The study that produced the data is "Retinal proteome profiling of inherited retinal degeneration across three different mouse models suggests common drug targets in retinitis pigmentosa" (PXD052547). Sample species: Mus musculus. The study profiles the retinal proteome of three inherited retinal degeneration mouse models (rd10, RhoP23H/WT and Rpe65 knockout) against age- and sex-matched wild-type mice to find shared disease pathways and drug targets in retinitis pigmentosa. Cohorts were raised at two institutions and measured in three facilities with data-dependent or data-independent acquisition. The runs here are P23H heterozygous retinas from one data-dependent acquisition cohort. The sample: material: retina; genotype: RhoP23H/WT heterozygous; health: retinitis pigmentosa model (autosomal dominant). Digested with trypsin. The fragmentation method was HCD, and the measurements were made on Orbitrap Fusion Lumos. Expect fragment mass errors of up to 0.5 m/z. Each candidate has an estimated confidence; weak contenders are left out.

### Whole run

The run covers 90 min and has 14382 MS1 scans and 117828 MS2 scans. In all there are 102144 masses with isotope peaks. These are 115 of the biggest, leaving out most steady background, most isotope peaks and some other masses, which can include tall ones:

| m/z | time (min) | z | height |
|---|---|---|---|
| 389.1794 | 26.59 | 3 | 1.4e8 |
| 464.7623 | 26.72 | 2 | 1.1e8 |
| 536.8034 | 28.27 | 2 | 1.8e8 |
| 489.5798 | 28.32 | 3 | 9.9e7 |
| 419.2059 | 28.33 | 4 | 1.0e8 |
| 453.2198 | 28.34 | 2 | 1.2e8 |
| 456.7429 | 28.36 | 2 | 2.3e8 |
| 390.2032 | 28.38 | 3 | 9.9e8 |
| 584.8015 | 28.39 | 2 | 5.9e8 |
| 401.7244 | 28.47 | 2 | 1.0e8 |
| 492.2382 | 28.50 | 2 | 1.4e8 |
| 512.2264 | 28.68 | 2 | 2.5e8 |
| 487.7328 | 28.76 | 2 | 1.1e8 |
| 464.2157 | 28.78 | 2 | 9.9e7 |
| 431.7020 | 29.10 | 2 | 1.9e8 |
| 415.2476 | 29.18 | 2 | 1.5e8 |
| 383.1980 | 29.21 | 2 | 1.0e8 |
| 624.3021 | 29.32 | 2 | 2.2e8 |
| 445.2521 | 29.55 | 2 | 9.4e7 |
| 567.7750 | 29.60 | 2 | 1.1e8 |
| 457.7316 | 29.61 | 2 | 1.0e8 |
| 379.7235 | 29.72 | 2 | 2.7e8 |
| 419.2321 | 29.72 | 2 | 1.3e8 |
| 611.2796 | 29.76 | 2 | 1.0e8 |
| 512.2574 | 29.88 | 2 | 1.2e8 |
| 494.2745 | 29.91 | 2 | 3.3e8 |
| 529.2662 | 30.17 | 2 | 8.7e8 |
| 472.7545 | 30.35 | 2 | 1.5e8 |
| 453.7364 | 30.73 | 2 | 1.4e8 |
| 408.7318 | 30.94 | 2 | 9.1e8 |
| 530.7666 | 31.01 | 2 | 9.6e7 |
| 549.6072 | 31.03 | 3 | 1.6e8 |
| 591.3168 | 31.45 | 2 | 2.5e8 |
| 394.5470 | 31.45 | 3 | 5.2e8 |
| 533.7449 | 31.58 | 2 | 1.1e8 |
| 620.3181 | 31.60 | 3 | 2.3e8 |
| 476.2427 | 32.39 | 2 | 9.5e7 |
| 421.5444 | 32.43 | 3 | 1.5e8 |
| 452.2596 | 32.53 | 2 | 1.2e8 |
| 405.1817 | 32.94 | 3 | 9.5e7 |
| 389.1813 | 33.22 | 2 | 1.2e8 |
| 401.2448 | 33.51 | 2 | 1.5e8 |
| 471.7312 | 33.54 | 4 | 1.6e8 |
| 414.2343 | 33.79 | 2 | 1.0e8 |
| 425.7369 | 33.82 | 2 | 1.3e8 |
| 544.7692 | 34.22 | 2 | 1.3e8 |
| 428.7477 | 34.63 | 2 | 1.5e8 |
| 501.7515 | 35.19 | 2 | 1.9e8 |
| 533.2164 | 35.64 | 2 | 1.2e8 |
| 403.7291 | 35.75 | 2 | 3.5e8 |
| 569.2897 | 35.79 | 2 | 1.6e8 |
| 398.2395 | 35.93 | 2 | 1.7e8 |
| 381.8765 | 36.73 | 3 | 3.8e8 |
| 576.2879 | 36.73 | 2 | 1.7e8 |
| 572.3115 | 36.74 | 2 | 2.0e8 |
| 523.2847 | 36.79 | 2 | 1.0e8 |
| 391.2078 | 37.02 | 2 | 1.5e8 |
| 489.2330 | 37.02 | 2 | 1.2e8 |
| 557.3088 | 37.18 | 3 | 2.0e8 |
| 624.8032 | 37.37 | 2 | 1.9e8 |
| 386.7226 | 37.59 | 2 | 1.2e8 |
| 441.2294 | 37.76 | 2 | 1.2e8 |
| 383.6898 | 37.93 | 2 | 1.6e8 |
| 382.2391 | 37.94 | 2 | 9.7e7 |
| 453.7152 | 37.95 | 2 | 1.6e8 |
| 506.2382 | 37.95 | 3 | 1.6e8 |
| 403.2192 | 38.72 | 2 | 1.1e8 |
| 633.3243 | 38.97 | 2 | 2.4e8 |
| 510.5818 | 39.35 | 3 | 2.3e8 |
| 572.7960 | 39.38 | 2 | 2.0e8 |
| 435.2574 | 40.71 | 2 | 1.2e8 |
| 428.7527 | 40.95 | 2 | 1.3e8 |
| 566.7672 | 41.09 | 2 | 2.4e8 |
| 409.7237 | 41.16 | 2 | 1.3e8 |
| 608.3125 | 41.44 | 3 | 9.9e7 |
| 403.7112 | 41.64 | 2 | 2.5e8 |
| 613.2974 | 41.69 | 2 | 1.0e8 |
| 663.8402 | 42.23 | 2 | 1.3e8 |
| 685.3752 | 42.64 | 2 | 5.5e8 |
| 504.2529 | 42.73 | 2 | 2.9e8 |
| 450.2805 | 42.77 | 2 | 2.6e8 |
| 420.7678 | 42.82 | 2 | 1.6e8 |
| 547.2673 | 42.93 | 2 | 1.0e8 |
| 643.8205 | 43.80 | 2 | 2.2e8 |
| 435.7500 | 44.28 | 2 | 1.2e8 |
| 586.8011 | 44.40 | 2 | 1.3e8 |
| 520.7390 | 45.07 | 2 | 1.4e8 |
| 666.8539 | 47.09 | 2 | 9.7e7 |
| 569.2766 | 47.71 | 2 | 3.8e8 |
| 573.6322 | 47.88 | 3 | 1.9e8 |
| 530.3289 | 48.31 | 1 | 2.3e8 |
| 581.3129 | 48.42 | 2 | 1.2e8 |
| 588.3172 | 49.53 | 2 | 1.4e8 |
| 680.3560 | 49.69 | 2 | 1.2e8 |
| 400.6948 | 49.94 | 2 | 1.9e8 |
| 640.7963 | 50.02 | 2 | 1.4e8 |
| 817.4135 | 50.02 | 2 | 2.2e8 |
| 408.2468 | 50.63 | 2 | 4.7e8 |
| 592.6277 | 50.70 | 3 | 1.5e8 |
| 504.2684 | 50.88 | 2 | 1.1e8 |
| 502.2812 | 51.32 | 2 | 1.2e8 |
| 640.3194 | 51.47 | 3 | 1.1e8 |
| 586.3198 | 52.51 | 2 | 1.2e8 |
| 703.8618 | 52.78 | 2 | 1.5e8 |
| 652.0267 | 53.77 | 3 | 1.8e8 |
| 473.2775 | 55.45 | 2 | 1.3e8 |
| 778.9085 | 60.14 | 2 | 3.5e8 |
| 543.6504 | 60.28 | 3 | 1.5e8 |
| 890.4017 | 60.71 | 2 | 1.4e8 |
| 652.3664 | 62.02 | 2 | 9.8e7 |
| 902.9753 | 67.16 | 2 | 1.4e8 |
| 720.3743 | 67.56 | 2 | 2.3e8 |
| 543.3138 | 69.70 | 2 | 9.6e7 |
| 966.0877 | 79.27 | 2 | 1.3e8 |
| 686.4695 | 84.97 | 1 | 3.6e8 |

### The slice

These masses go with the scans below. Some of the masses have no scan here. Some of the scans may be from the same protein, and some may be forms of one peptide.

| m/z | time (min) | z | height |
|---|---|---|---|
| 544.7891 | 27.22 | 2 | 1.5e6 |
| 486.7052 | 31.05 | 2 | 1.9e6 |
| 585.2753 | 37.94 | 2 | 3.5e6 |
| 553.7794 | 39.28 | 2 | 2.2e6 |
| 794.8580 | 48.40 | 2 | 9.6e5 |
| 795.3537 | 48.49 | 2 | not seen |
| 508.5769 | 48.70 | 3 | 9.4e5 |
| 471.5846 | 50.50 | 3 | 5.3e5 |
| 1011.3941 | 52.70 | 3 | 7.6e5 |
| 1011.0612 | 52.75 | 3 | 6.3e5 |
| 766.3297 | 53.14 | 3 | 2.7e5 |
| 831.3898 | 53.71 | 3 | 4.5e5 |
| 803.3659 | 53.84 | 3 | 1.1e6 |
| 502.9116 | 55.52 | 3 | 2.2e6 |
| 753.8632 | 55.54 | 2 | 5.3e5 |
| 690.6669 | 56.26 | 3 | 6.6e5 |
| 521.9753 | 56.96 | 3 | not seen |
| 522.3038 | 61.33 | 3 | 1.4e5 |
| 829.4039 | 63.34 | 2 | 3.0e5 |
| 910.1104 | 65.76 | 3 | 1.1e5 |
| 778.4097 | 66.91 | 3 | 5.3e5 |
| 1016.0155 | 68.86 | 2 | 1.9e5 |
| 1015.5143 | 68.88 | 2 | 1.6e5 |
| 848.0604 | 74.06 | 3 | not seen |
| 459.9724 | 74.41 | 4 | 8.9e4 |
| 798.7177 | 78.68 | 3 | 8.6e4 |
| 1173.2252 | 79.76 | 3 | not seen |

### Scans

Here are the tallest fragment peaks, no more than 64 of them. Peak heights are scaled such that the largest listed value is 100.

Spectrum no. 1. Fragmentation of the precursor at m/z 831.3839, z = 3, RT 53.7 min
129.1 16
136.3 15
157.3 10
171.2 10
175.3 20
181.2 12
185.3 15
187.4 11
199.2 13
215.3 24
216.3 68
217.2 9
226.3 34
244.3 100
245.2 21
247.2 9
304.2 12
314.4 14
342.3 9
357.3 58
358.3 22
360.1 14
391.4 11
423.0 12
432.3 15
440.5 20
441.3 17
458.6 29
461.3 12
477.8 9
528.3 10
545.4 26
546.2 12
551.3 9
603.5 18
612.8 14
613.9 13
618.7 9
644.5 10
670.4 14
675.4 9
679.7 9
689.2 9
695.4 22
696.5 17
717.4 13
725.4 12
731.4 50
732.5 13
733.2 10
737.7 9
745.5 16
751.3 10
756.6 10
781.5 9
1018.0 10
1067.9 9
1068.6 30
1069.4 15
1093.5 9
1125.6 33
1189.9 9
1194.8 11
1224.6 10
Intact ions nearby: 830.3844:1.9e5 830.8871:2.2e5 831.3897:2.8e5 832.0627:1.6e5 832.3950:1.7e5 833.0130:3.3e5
Peak annotations: immonium Y = 136.3 | y1-H2O = 157.3 | y1 = 175.3 | a2 = 216.3 | b2-H2O = 226.3 | b2 = 244.3 | y2 = 304.2 | b3 = 357.3 | y3 = 432.3 | y4-NH3 = 528.3 | y4 = 545.4 | y4 isotope = 546.2 | y10++ = 612.8 | y5 = 644.5 | y11++ = 670.4 | y6 = 731.4 | y6 isotope = 732.5 | y16++ = 1018.0 | y17++ = 1068.6 | y19++ = 1189.9 | y10 = 1224.6
Best match: NELTYQM(+15.99)EQDHN(+0.98)LQSVLQER
How sure: 0.60
Other contenders: NELTYQM(+15.99)EQDHNLQ(+0.98)SVLQER (confidence 0.35)
Localization is not certain.

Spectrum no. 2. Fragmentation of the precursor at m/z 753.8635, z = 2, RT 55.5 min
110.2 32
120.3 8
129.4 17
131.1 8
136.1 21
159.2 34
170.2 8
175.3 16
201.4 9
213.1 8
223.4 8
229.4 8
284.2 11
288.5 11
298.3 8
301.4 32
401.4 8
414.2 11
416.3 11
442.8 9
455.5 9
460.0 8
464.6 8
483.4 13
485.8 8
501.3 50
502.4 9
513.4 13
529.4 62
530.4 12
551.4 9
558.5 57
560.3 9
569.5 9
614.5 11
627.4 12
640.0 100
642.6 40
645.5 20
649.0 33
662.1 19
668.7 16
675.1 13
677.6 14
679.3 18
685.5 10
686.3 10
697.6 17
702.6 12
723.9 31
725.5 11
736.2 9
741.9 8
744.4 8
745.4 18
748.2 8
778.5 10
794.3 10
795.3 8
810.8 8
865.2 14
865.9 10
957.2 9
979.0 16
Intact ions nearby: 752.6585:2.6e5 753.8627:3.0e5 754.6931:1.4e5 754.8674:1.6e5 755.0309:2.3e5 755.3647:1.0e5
Peak annotations: immonium H = 110.2 | immonium Y = 136.1 | y1 = 175.3 | a2 = 201.4 | b2 = 229.4 | a4 = 501.3 | b4 = 529.4 | b4 isotope = 530.4 | y4 = 551.4 | y9++ = 558.5 | a5 = 614.5 | y10++ = 640.0 | b5 = 642.6 | y5 = 679.3 | y11++ = 697.6 | y6 = 778.5 | b7-H2O = 810.8
Best match: LDYHISVQNMMR
How sure: 0.99
Other contenders: nothing close

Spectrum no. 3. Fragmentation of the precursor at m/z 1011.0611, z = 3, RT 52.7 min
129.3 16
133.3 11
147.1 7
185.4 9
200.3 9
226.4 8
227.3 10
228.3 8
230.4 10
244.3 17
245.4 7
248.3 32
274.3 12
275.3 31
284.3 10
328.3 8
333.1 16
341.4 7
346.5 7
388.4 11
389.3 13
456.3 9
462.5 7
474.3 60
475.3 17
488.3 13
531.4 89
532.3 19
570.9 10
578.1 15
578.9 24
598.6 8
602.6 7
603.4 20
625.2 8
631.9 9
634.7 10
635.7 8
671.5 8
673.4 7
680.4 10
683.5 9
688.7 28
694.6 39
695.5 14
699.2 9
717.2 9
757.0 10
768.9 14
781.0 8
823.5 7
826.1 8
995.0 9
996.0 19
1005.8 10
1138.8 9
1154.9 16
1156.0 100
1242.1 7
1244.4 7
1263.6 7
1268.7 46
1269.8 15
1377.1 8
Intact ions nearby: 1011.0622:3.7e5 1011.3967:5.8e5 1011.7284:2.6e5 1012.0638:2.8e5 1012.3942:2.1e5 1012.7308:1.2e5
Peak annotations: y1-H2O = 129.3 | y1 = 147.1 | b2-H2O = 226.4 | b2-NH3 = 227.3 | y2-H2O = 230.4 | b2 = 244.3 | y2 = 248.3 | y4 = 474.3 | y4 isotope = 475.3 | b4 = 488.3 | y5 = 531.4 | y5 isotope = 532.3 | b5 = 603.4 | b12++ = 631.9 | b13++ = 688.7 | y6 = 694.6 | y6 isotope = 695.5 | b7 = 717.2 | b14++ = 768.9 | y7 = 823.5 | b15++ = 826.1 | b22-H2O++ = 1242.1 | y23-H2O++ = 1263.6 | y11 = 1268.7 | y11 isotope = 1269.8
Best match: DKEDDGGEDDDANC(+57.02)NLIC(+57.02)GDEYGPETK
How sure: 0.99
Other contenders: nothing close

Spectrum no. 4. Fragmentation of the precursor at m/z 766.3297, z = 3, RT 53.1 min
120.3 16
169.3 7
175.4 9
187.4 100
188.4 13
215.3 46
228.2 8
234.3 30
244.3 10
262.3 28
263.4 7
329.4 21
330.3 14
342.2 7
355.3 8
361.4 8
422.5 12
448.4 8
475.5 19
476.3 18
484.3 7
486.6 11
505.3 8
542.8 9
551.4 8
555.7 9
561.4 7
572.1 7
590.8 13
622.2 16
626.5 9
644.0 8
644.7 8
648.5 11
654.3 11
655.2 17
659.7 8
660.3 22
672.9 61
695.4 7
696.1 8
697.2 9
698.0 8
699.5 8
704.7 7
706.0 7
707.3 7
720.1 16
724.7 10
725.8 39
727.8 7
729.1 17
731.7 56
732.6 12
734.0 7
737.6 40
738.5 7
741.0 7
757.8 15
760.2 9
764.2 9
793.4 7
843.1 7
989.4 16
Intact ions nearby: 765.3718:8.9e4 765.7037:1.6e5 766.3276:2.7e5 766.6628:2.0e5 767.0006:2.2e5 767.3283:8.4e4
Peak annotations: nothing assigned
Best match: no peptide assigned

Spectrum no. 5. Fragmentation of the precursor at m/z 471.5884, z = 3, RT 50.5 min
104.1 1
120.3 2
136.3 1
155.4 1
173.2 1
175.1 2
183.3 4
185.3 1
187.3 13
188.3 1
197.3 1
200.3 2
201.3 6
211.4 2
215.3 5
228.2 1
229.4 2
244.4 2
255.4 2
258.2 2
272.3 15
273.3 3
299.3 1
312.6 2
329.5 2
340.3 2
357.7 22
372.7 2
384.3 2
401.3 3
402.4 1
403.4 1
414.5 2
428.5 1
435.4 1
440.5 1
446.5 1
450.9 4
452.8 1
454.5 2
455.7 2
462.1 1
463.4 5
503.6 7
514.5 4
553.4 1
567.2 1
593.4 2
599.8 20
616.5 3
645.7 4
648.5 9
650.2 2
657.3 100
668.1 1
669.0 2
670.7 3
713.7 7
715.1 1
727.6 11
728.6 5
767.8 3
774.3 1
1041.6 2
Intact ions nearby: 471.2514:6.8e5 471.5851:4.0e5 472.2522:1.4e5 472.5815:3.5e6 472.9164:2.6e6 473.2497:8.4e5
Peak annotations: nothing assigned
Best match: unknown

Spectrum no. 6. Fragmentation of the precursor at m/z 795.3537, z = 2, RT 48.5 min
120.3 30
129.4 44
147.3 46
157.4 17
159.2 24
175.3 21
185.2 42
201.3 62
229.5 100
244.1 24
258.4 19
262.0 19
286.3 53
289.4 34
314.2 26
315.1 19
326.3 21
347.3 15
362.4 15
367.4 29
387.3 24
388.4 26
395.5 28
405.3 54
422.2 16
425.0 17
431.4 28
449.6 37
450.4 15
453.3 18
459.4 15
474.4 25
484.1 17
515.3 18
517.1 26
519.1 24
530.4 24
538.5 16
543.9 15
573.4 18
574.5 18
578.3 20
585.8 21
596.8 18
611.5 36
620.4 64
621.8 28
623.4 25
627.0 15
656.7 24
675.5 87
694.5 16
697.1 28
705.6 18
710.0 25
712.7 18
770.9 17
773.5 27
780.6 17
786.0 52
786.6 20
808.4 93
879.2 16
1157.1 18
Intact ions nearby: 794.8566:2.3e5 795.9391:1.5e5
Peak annotations: immonium F = 120.3 | y1 = 147.3 | a2 = 201.3 | b2 = 229.5 | a3 = 258.4 | b3 = 286.3 | y3 = 362.4 | y4-H2O or y9-H2O++ = 431.4 | y4 = 449.6 | b5-H2O = 530.4 | y6 = 620.4 | b6-NH3 = 694.5 | precursor-H2O++ = 786.0 | y8 = 808.4
Best match: VEGFN(+0.98)YAGMGNSTNK
How sure: 0.55
Other contenders: VEGFNYAGMGNSTNK as its M+1 isotope (confidence 0.40)
A deamidated peptide is hard to tell from a heavier isotope of the unmodified one.

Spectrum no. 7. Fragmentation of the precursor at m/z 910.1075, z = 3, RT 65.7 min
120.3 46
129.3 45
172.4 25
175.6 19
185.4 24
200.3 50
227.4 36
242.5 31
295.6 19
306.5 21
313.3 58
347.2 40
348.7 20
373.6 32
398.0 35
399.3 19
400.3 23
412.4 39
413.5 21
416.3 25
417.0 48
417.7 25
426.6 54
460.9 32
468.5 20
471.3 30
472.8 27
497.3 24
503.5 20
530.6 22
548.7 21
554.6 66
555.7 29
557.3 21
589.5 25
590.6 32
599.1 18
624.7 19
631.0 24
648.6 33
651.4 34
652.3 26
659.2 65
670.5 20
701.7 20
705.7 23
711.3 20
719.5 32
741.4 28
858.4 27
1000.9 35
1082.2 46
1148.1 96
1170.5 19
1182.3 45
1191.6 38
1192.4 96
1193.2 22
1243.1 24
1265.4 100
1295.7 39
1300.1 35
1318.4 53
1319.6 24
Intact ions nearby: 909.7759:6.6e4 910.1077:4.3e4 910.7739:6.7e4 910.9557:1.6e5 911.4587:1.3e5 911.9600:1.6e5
Peak annotations: nothing assigned
Best match: none found

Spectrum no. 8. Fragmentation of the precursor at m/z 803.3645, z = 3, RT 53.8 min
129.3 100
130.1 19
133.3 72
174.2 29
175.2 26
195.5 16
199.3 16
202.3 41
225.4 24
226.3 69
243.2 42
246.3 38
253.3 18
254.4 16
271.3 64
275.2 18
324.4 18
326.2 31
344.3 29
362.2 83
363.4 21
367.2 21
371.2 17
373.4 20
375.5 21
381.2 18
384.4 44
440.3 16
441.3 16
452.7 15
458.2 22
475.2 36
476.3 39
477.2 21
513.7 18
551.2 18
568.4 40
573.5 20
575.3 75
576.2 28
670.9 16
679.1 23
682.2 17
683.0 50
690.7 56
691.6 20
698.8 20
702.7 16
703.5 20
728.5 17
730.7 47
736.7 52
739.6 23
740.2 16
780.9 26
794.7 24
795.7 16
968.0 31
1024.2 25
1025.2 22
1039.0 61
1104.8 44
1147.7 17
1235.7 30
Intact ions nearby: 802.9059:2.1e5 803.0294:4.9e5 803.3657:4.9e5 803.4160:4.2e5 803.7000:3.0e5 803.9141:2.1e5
Peak annotations: a2 = 174.2 | b2 = 202.3 | b3-H2O = 344.3 | b3 = 362.2 | b3 isotope = 363.4 | y3 = 375.5 | b4 = 475.2 | y4 = 476.3 | y5 = 575.3 | y5 isotope = 576.2 | y18+++ = 683.0 | y6 = 690.7 | y6 isotope = 691.6 | y10 = 1147.7
Best match: NSC(+57.02)IVC(+57.02)NMGHSNTEIDVTSLR as its M+1 isotope
How sure: 0.45
Other contenders: NSC(+57.02)IVC(+57.02)NMGHSN(+0.98)TEIDVTSLR (confidence 0.30); NSC(+57.02)IVC(+57.02)N(+0.98)MGHSNTEIDVTSLR (confidence 0.05)

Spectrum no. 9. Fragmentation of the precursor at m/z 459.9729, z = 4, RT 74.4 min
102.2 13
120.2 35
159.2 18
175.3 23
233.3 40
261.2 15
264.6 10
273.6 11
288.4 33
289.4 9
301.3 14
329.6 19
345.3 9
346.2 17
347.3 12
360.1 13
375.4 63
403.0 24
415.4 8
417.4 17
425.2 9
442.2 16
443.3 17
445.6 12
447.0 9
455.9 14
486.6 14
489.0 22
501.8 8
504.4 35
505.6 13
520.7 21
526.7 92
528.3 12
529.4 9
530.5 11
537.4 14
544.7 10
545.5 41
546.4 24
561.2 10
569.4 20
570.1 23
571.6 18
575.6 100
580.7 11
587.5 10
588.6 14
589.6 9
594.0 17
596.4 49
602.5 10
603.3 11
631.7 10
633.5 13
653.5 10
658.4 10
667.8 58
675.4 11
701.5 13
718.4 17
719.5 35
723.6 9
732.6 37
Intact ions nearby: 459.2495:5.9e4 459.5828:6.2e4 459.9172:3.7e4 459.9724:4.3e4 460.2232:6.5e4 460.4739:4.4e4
Peak annotations: b5++ = 273.6 | y5++ = 288.4 | y3 = 375.4 | precursor-H2O++++ = 455.9 | y9++ = 489.0 | b5 = 545.5 | y5 = 575.6 | b6 = 602.5 | y7 = 719.5
Best match: KLDSTGC(+57.02)VC(+57.02)PSGLSPMK
How sure: 0.80
Other contenders: nothing close

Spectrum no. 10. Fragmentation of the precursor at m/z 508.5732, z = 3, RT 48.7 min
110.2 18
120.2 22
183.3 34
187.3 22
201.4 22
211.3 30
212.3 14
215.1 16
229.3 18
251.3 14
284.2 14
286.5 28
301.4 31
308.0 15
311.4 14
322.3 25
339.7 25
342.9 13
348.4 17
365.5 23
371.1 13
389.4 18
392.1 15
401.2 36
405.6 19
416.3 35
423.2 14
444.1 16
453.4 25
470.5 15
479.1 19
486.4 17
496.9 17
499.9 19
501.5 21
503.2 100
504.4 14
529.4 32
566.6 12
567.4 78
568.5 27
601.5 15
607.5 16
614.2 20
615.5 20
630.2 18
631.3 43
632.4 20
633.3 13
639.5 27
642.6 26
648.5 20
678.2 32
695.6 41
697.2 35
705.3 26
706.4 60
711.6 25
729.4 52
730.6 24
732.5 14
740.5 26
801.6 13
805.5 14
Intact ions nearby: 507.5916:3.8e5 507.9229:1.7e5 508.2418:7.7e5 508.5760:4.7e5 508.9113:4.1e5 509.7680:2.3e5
Peak annotations: immonium H = 110.2 | b2 = 229.3 | y2 = 322.3 | y5++ = 348.4 | b6++ = 365.5 | y3 = 453.4 | b8++ = 479.1 | b4 = 529.4 | y9++ = 566.6 | y4 = 567.4 | y4 isotope = 568.5 | b10++ = 601.5 | b5 = 642.6 | y5 = 695.6 | b6 = 729.4
Best match: LDYHISVQNMM(+15.99)R as its M+1 isotope
How sure: 0.85
Other contenders: nothing close

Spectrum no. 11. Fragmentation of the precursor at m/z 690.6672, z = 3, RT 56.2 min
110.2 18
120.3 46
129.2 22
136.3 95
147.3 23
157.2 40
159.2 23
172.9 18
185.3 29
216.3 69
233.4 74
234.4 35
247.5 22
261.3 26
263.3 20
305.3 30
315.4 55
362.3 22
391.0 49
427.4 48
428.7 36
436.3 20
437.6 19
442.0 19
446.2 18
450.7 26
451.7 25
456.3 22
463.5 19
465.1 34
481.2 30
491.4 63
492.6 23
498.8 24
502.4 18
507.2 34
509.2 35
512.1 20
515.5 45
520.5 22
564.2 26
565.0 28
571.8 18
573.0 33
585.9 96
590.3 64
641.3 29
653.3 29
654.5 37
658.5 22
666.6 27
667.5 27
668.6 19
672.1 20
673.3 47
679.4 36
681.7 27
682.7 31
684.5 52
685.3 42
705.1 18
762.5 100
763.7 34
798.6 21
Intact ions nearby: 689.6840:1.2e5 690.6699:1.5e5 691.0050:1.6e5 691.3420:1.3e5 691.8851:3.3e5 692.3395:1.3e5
Peak annotations: immonium H = 110.2 | immonium F = 120.3 | y1-H2O = 129.2 | immonium Y = 136.3 | y1 = 147.3 | immonium W = 159.2 | b2 = 261.3 | y3 = 305.3 | b3 = 362.3 | y8++ = 463.5 | y4 = 491.4 | y4 isotope = 492.6 | y9++ = 520.5 | b10++ = 573.0 | y5 = 590.3 | b11++ = 654.5 | b6 = 684.5 | y7 = 762.5 | y7 isotope = 763.7 | b7 = 798.6
Best match: LFTAHNNMTNYATVWASK as its M+1 isotope
How sure: 0.70
Other contenders: LFTAHNNMTN(+0.98)YATVWASK (confidence 0.10)
A deamidated peptide is hard to tell from a heavier isotope of the unmodified one.

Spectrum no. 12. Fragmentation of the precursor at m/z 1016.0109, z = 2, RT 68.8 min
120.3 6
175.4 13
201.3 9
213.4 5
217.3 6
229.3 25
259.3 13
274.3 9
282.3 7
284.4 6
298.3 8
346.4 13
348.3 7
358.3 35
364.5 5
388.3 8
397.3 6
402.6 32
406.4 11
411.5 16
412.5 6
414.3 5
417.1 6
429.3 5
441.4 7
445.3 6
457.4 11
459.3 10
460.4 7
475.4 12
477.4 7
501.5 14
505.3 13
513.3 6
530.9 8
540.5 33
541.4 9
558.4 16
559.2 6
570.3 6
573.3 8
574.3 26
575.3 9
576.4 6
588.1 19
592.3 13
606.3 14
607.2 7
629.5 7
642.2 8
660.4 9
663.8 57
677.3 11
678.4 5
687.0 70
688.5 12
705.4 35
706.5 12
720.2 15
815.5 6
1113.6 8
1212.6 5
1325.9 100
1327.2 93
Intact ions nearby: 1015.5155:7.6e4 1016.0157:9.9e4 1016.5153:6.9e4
Peak annotations: immonium F = 120.3 | y1 = 175.4 | a2 = 201.3 | b2 = 229.3 | y2 = 274.3 | b3 = 358.3 | y3 = 402.6 | a4 = 477.4 | y4 = 501.5 | b4 = 505.3 | b5-H2O = 574.3 | b5-H2O isotope = 575.3 | b5 = 592.3 | y5 = 629.5 | y12++ = 663.8 | b6 = 705.4 | b6 isotope = 706.5 | y13++ = 720.2 | y7 = 815.5 | y10 = 1113.6 | y12 = 1325.9
Best match: VEEFSLPDALNEGQVQVR as its M+1 isotope
How sure: 0.85
Other contenders: nothing close

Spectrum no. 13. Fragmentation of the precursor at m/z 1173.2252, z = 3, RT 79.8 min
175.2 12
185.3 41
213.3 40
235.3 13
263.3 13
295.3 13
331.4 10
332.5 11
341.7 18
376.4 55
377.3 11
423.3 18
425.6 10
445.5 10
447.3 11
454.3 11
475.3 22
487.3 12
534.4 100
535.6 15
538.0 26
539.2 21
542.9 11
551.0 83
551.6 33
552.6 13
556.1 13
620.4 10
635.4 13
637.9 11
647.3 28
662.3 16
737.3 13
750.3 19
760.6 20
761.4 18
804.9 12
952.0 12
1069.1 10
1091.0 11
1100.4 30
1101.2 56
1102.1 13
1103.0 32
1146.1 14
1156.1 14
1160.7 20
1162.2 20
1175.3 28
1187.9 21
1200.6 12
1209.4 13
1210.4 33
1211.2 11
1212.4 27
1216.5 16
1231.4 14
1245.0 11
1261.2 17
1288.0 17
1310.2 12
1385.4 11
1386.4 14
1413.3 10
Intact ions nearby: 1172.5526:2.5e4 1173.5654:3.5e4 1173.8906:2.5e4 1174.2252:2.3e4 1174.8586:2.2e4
Peak annotations: y1 = 175.2 | a2 = 185.3 | b2 = 213.3 | b3 = 376.4 | b3 isotope = 377.3 | b4 = 475.3 | y4 = 534.4 | y4 isotope = 535.6 | y9++ = 551.0 | b5 = 635.4 | y5 = 647.3 | b6 = 750.3 | y6 = 760.6 | b19-H2O++ = 1069.1 | y9 = 1100.4 | y20-H2O++ = 1175.3 | b21++ = 1209.4
Best match: LVYVC(+57.02)DPVM(+15.99)GDKWNGEGSMYVPQDLLPVYR as its M+1 isotope
How sure: 0.40
Other contenders: LVYVC(+57.02)DPVM(+15.99)GDKWN(+0.98)GEGSMYVPQDLLPVYR (confidence 0.20); LVYVC(+57.02)DPVMGDKWNGEGSM(+15.99)YVPQDLLPVYR as its M+1 isotope (confidence 0.15); LVYVC(+57.02)DPVM(+15.99)GDKWNGEGSMYVPQ(+0.98)DLLPVYR (confidence 0.15)

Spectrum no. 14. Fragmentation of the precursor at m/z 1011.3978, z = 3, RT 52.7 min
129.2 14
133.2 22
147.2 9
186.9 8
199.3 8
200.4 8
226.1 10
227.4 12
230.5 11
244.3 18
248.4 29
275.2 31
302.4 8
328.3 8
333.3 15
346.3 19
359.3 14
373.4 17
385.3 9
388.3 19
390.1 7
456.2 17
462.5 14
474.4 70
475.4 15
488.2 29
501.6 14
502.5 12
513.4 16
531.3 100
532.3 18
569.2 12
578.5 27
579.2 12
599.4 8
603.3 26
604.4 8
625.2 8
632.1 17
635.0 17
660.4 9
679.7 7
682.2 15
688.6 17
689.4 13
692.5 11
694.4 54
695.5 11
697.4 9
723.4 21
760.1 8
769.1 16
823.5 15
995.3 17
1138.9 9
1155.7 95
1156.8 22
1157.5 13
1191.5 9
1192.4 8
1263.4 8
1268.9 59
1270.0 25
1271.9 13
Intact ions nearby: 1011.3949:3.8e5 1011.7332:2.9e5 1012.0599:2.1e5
Peak annotations: y1-H2O = 129.2 | y1 = 147.2 | b2 = 244.3 | y2 = 248.4 | b5++ = 302.4 | b7++ or y3-H2O = 359.3 | b3 = 373.4 | y4 = 474.4 | y4 isotope = 475.4 | b4 = 488.2 | y5-H2O = 513.4 | y5 = 531.3 | y5 isotope = 532.3 | y10++ = 578.5 | b5 = 603.3 | b5 isotope = 604.4 | b12++ = 632.1 | y11++ = 635.0 | b6 = 660.4 | y6 = 694.4 | y6 isotope = 695.5 | b14-H2O++ = 760.1 | b14++ = 769.1 | y7 = 823.5 | y10 = 1155.7 | y10 isotope = 1156.8 | b11 = 1191.5 | b11 isotope = 1192.4 | y11 = 1268.9 | y11 isotope = 1270.0
Best match: DKEDDGGEDDDANC(+57.02)NLIC(+57.02)GDEYGPETK as its M+1 isotope
How sure: 0.80
Other contenders: nothing close

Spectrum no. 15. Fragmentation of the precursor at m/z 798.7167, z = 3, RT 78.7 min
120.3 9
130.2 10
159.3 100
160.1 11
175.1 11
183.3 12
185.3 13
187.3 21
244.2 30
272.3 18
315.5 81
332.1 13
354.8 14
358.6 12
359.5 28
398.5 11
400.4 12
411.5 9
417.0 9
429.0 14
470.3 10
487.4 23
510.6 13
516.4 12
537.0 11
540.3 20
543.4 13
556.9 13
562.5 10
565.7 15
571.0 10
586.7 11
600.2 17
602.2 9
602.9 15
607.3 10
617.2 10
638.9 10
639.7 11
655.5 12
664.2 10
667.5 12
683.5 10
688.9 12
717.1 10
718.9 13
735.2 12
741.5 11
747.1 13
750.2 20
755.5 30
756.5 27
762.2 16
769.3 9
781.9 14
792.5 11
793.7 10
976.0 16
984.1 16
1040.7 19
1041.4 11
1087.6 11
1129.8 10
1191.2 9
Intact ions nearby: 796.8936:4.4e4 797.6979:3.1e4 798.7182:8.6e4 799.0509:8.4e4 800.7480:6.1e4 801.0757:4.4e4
Peak annotations: immonium F = 120.3 | immonium W = 159.3 | y1 = 175.1 | y2-H2O or y4++ = 244.2 | b3 = 315.5 | y3 = 359.5 | y11+++ or y4-NH3 = 470.3 | y4 = 487.4 | b5 = 543.4 | y10++ = 638.9 | b12++ = 683.5 | b7-H2O = 741.5 | y9 = 1129.8
Best match: AGWLDSELNMFTHQYLQPSR as its M+1 isotope
How sure: 0.45
Other contenders: AGWLDSELN(+0.98)MFTHQYLQPSR (confidence 0.40)

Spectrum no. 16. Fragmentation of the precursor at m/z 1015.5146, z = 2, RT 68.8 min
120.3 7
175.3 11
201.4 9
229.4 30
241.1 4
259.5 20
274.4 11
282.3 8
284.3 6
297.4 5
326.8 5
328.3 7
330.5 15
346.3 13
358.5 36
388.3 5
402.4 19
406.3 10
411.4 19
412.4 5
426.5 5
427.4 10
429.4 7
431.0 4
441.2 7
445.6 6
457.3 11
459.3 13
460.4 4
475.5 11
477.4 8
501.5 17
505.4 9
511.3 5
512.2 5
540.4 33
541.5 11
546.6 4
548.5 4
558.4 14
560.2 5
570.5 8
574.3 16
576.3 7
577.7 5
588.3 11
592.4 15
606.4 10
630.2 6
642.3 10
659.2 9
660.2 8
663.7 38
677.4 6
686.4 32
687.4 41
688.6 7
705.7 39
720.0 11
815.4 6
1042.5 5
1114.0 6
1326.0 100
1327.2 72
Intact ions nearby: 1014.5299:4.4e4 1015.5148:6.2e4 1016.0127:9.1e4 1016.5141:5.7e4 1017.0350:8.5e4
Peak annotations: immonium F = 120.3 | y1 = 175.3 | a2 = 201.4 | b2 = 229.4 | y2 = 274.4 | a3 = 330.5 | b3 = 358.5 | y3 = 402.4 | a4 = 477.4 | y4 = 501.5 | b4 = 505.4 | y10-H2O++ = 548.5 | b5-H2O = 574.3 | b5 = 592.4 | y12++ = 663.7 | y6 = 686.4 | b6-H2O = 687.4 | b6-H2O isotope = 688.6 | b6 = 705.7 | y13++ = 720.0 | y7 = 815.4 | y12 = 1326.0
Best match: VEEFSLPDALNEGQVQVR
How sure: 0.99
Other contenders: nothing close

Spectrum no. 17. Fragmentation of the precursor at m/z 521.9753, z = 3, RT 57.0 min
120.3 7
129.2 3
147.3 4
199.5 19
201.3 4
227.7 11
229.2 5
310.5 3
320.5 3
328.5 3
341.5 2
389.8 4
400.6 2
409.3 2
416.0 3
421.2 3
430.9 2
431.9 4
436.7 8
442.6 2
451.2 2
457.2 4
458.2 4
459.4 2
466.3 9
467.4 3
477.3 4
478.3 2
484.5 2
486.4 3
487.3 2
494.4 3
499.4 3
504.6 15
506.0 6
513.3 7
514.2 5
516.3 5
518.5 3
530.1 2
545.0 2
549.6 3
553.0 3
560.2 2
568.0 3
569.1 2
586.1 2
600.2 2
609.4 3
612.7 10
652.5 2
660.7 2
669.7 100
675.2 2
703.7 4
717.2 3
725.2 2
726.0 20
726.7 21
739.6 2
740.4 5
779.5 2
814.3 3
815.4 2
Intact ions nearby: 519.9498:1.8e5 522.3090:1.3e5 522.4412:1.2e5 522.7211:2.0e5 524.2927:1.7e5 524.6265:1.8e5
Peak annotations: y4 = 499.4 | y11++ = 612.7 | y12++ = 669.7 | y13++ = 726.0
Best match: ILNGRPPLGFLNPR
How sure: 0.85
Other contenders: nothing close

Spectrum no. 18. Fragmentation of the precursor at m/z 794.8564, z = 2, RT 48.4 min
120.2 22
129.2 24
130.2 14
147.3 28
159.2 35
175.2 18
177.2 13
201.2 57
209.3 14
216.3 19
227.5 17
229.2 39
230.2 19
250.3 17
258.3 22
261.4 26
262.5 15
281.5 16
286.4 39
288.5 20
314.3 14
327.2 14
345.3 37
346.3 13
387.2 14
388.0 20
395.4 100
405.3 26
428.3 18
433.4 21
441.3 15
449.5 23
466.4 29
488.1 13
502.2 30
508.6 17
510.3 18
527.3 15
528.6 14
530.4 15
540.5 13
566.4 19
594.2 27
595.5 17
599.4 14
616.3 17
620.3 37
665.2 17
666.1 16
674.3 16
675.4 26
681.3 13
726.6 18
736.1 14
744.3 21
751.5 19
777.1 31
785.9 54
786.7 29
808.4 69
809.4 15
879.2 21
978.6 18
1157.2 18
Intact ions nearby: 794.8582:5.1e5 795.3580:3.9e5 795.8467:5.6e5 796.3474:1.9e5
Peak annotations: immonium F = 120.2 | y1-H2O = 129.2 | y1 = 147.3 | a2 = 201.2 | b2 = 229.2 | a3 = 258.3 | y2 = 261.4 | b3 = 286.4 | y3-NH3 = 345.3 | b4 = 433.4 | y4 = 449.5 | b5-NH3 = 530.4 | y6 = 620.3 | y7 = 751.5 | precursor-H2O++ = 785.9 | y8 = 808.4 | y8 isotope = 809.4
Best match: VEGFNYAGMGNSTNK
How sure: 0.99
Other contenders: nothing close

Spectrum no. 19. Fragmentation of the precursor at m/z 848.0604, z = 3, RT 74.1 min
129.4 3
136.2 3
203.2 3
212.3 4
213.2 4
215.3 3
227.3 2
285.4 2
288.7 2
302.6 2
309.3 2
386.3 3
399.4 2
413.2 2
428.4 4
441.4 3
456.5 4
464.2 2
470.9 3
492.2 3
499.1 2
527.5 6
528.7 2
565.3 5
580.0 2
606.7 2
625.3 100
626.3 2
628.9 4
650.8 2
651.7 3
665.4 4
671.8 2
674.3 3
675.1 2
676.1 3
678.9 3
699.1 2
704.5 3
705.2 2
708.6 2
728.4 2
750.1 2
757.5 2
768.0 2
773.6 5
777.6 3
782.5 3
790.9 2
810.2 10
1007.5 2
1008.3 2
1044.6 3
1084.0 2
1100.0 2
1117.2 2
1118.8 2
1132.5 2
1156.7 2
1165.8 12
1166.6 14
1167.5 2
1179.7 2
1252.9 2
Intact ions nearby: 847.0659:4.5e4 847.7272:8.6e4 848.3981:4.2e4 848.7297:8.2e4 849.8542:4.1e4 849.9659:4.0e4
Peak annotations: immonium Y = 136.2 | b3 = 212.3 | y2-NH3 = 215.3 | b4 = 309.3 | b5 = 456.5 | b6 = 527.5 | y11++ = 625.3 | b8 = 773.6 | y20++ = 1165.8
Best match: GGPPFAFVEFEDPRDAEDAVYGR as its M+1 isotope
How sure: 0.30
Other contenders: GGPPFAFVEFEDPR(+0.98)DAEDAVYGR (confidence 0.05)

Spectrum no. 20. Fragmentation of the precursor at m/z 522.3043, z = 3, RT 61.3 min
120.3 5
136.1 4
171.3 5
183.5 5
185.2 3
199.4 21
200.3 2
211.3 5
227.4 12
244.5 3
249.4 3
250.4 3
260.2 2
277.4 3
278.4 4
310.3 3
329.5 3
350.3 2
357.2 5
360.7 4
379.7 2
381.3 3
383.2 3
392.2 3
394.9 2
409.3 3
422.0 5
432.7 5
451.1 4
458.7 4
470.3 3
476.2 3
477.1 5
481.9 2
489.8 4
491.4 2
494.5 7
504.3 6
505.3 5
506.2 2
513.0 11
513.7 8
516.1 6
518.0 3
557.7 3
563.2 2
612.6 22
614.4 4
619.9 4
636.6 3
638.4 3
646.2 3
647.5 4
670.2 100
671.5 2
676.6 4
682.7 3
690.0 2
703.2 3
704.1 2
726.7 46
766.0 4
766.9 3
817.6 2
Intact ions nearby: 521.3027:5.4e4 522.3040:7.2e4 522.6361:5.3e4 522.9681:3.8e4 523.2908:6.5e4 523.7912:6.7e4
Peak annotations: a2 = 199.4 | b2 = 227.4 | y11++ = 612.6 | y12++ = 670.2 | y13++ = 726.7
Best match: ILN(+0.98)GRPPLGFLNPR
How sure: 0.55
Other contenders: ILNGRPPLGFLN(+0.98)PR (confidence 0.20)
Localization is not certain.

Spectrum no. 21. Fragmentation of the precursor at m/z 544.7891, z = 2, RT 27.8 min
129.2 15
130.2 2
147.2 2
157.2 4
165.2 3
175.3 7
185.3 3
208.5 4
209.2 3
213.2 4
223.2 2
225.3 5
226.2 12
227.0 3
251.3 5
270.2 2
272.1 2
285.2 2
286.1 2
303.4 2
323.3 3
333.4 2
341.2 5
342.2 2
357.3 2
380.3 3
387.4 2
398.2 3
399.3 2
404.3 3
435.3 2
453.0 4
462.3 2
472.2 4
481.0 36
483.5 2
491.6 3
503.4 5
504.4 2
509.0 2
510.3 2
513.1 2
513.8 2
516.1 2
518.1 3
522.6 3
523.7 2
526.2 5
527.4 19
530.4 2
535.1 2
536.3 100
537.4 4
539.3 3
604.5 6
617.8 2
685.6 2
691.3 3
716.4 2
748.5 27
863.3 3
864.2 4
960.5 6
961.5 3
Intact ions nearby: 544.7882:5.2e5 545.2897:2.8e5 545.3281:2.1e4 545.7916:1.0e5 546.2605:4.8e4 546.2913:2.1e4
Peak annotations: y1-H2O = 157.2 | y1 = 175.3 | b2 = 226.2 | b3-H2O = 323.3 | b3 = 341.2 | b4-H2O = 380.3 | b4 = 398.2 | y3 = 404.3 | y9++ = 481.0 | y4 = 503.4 | y4 isotope = 504.4 | precursor-H2O++ = 536.3 | y5 = 604.5 | y7 = 748.5 | y9 = 960.5 | y9 isotope = 961.5
Best match: KPDGSTVTQR
How sure: 0.99
Other contenders: nothing close

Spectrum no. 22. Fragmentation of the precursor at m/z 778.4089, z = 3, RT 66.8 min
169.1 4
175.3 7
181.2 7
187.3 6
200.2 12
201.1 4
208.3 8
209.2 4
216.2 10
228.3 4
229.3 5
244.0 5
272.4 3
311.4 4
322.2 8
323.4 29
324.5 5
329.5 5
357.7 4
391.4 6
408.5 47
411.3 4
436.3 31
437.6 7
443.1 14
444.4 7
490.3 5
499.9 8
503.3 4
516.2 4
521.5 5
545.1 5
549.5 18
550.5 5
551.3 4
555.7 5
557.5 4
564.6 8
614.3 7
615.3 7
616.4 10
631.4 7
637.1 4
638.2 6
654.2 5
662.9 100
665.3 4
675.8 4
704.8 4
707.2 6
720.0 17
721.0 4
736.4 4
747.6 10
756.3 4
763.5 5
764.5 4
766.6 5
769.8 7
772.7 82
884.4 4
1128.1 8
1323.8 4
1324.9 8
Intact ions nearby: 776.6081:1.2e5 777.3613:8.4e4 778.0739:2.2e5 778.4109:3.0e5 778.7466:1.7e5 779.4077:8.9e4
Peak annotations: y1 = 175.3 | b2-H2O = 208.3 | b3-NH3 = 323.4 | y7++ = 443.1 | b5-NH3 = 549.5 | b5-NH3 isotope = 550.5 | y5 = 616.4 | y11++ = 662.9 | y6 = 747.6 | precursor-H2O+++ = 772.7 | y11 = 1324.9
Best match: QPNIISQLDPVN(+0.98)EHMLNTIR
How sure: 0.75
Other contenders: QPNIISQLDPVNEHMLNTIR as its M+1 isotope (confidence 0.10)
A deamidated peptide is hard to tell from a heavier isotope of the unmodified one.

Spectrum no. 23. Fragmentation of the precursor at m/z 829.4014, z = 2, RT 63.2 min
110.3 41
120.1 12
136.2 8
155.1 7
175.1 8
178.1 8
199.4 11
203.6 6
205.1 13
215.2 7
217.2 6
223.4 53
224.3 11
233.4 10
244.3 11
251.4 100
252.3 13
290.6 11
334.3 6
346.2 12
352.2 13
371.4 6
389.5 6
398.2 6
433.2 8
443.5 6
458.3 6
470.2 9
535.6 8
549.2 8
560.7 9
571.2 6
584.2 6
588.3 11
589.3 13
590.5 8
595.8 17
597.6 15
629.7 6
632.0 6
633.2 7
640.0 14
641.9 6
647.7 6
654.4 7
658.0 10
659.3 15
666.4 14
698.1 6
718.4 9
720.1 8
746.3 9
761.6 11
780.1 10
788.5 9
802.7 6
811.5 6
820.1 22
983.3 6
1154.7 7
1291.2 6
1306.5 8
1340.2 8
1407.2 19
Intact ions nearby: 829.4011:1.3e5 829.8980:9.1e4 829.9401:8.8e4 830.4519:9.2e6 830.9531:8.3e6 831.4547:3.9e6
Peak annotations: nothing assigned
Best match: unknown

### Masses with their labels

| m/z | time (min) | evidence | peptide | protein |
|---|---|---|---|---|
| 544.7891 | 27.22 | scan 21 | KPDGSTVTQR | Pdxk |
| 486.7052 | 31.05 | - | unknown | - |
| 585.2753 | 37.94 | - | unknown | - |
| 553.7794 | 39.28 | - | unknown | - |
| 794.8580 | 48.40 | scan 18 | VEGFNYAGMGNSTNK | Dhx9 |
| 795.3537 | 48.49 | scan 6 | VEGFN(+0.98)YAGMGNSTNK (uncertain) | Dhx9 |
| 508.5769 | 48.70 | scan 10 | LDYHISVQNMM(+15.99)R as its M+1 isotope | Atp5pb |
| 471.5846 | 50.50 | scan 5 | unknown | - |
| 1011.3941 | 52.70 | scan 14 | DKEDDGGEDDDANC(+57.02)NLIC(+57.02)GDEYGPETK as its M+1 isotope (uncertain) | Dhx9, if the peptide is right |
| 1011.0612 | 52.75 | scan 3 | DKEDDGGEDDDANC(+57.02)NLIC(+57.02)GDEYGPETK | Dhx9 |
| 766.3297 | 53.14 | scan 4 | unknown | - |
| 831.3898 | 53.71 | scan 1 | NELTYQM(+15.99)EQDHN(+0.98)LQSVLQER (site uncertain) | Dhx9 |
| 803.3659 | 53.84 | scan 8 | NSC(+57.02)IVC(+57.02)NMGHSNTEIDVTSLR as its M+1 isotope (only a guess) | Ahcyl1, if the peptide is right |
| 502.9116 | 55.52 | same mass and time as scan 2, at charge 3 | LDYHISVQNMMR | Atp5pb |
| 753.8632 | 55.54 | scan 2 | LDYHISVQNMMR | Atp5pb |
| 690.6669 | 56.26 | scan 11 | LFTAHNNMTNYATVWASK as its M+1 isotope (uncertain) | Dhx9 |
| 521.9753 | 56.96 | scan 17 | ILNGRPPLGFLNPR | Tpp1 |
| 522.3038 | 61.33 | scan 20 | ILN(+0.98)GRPPLGFLNPR (uncertain) | Tpp1, if the peptide is right |
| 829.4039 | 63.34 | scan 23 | unknown | - |
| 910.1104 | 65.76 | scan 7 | unknown | - |
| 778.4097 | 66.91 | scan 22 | QPNIISQLDPVN(+0.98)EHMLNTIR (uncertain) | Dhx9, if the peptide is right |
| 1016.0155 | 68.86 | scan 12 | VEEFSLPDALNEGQVQVR as its M+1 isotope | Ptgr2 |
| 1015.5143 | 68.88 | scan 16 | VEEFSLPDALNEGQVQVR | Ptgr2 |
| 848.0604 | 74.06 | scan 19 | GGPPFAFVEFEDPRDAEDAVYGR as its M+1 isotope (only a guess) | Srsf1, if the peptide is right |
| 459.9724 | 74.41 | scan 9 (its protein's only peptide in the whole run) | KLDSTGC(+57.02)VC(+57.02)PSGLSPMK (uncertain) | Astn1, if the peptide is right (rests on one peptide) |
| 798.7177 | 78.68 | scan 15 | AGWLDSELNMFTHQYLQPSR as its M+1 isotope (modification uncertain) | Mfn2 |
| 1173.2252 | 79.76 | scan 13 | LVYVC(+57.02)DPVM(+15.99)GDKWNGEGSMYVPQDLLPVYR as its M+1 isotope (modification uncertain) | Pdxk |

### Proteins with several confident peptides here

- Scans 1, 3, 6, 11 and 18: 4 peptides of ATP-dependent RNA helicase A (Dhx9, O70133). These scans cover residues 40-54, 368-387, 597-623 and 740-757 of its 1380 residues. Scans 14 and 22 may belong here too.
- Scans 13 and 21: 2 peptides of Pyridoxal kinase (Pdxk, Q8K183). These scans cover residues 108-137 and 209-218 of its 312 residues.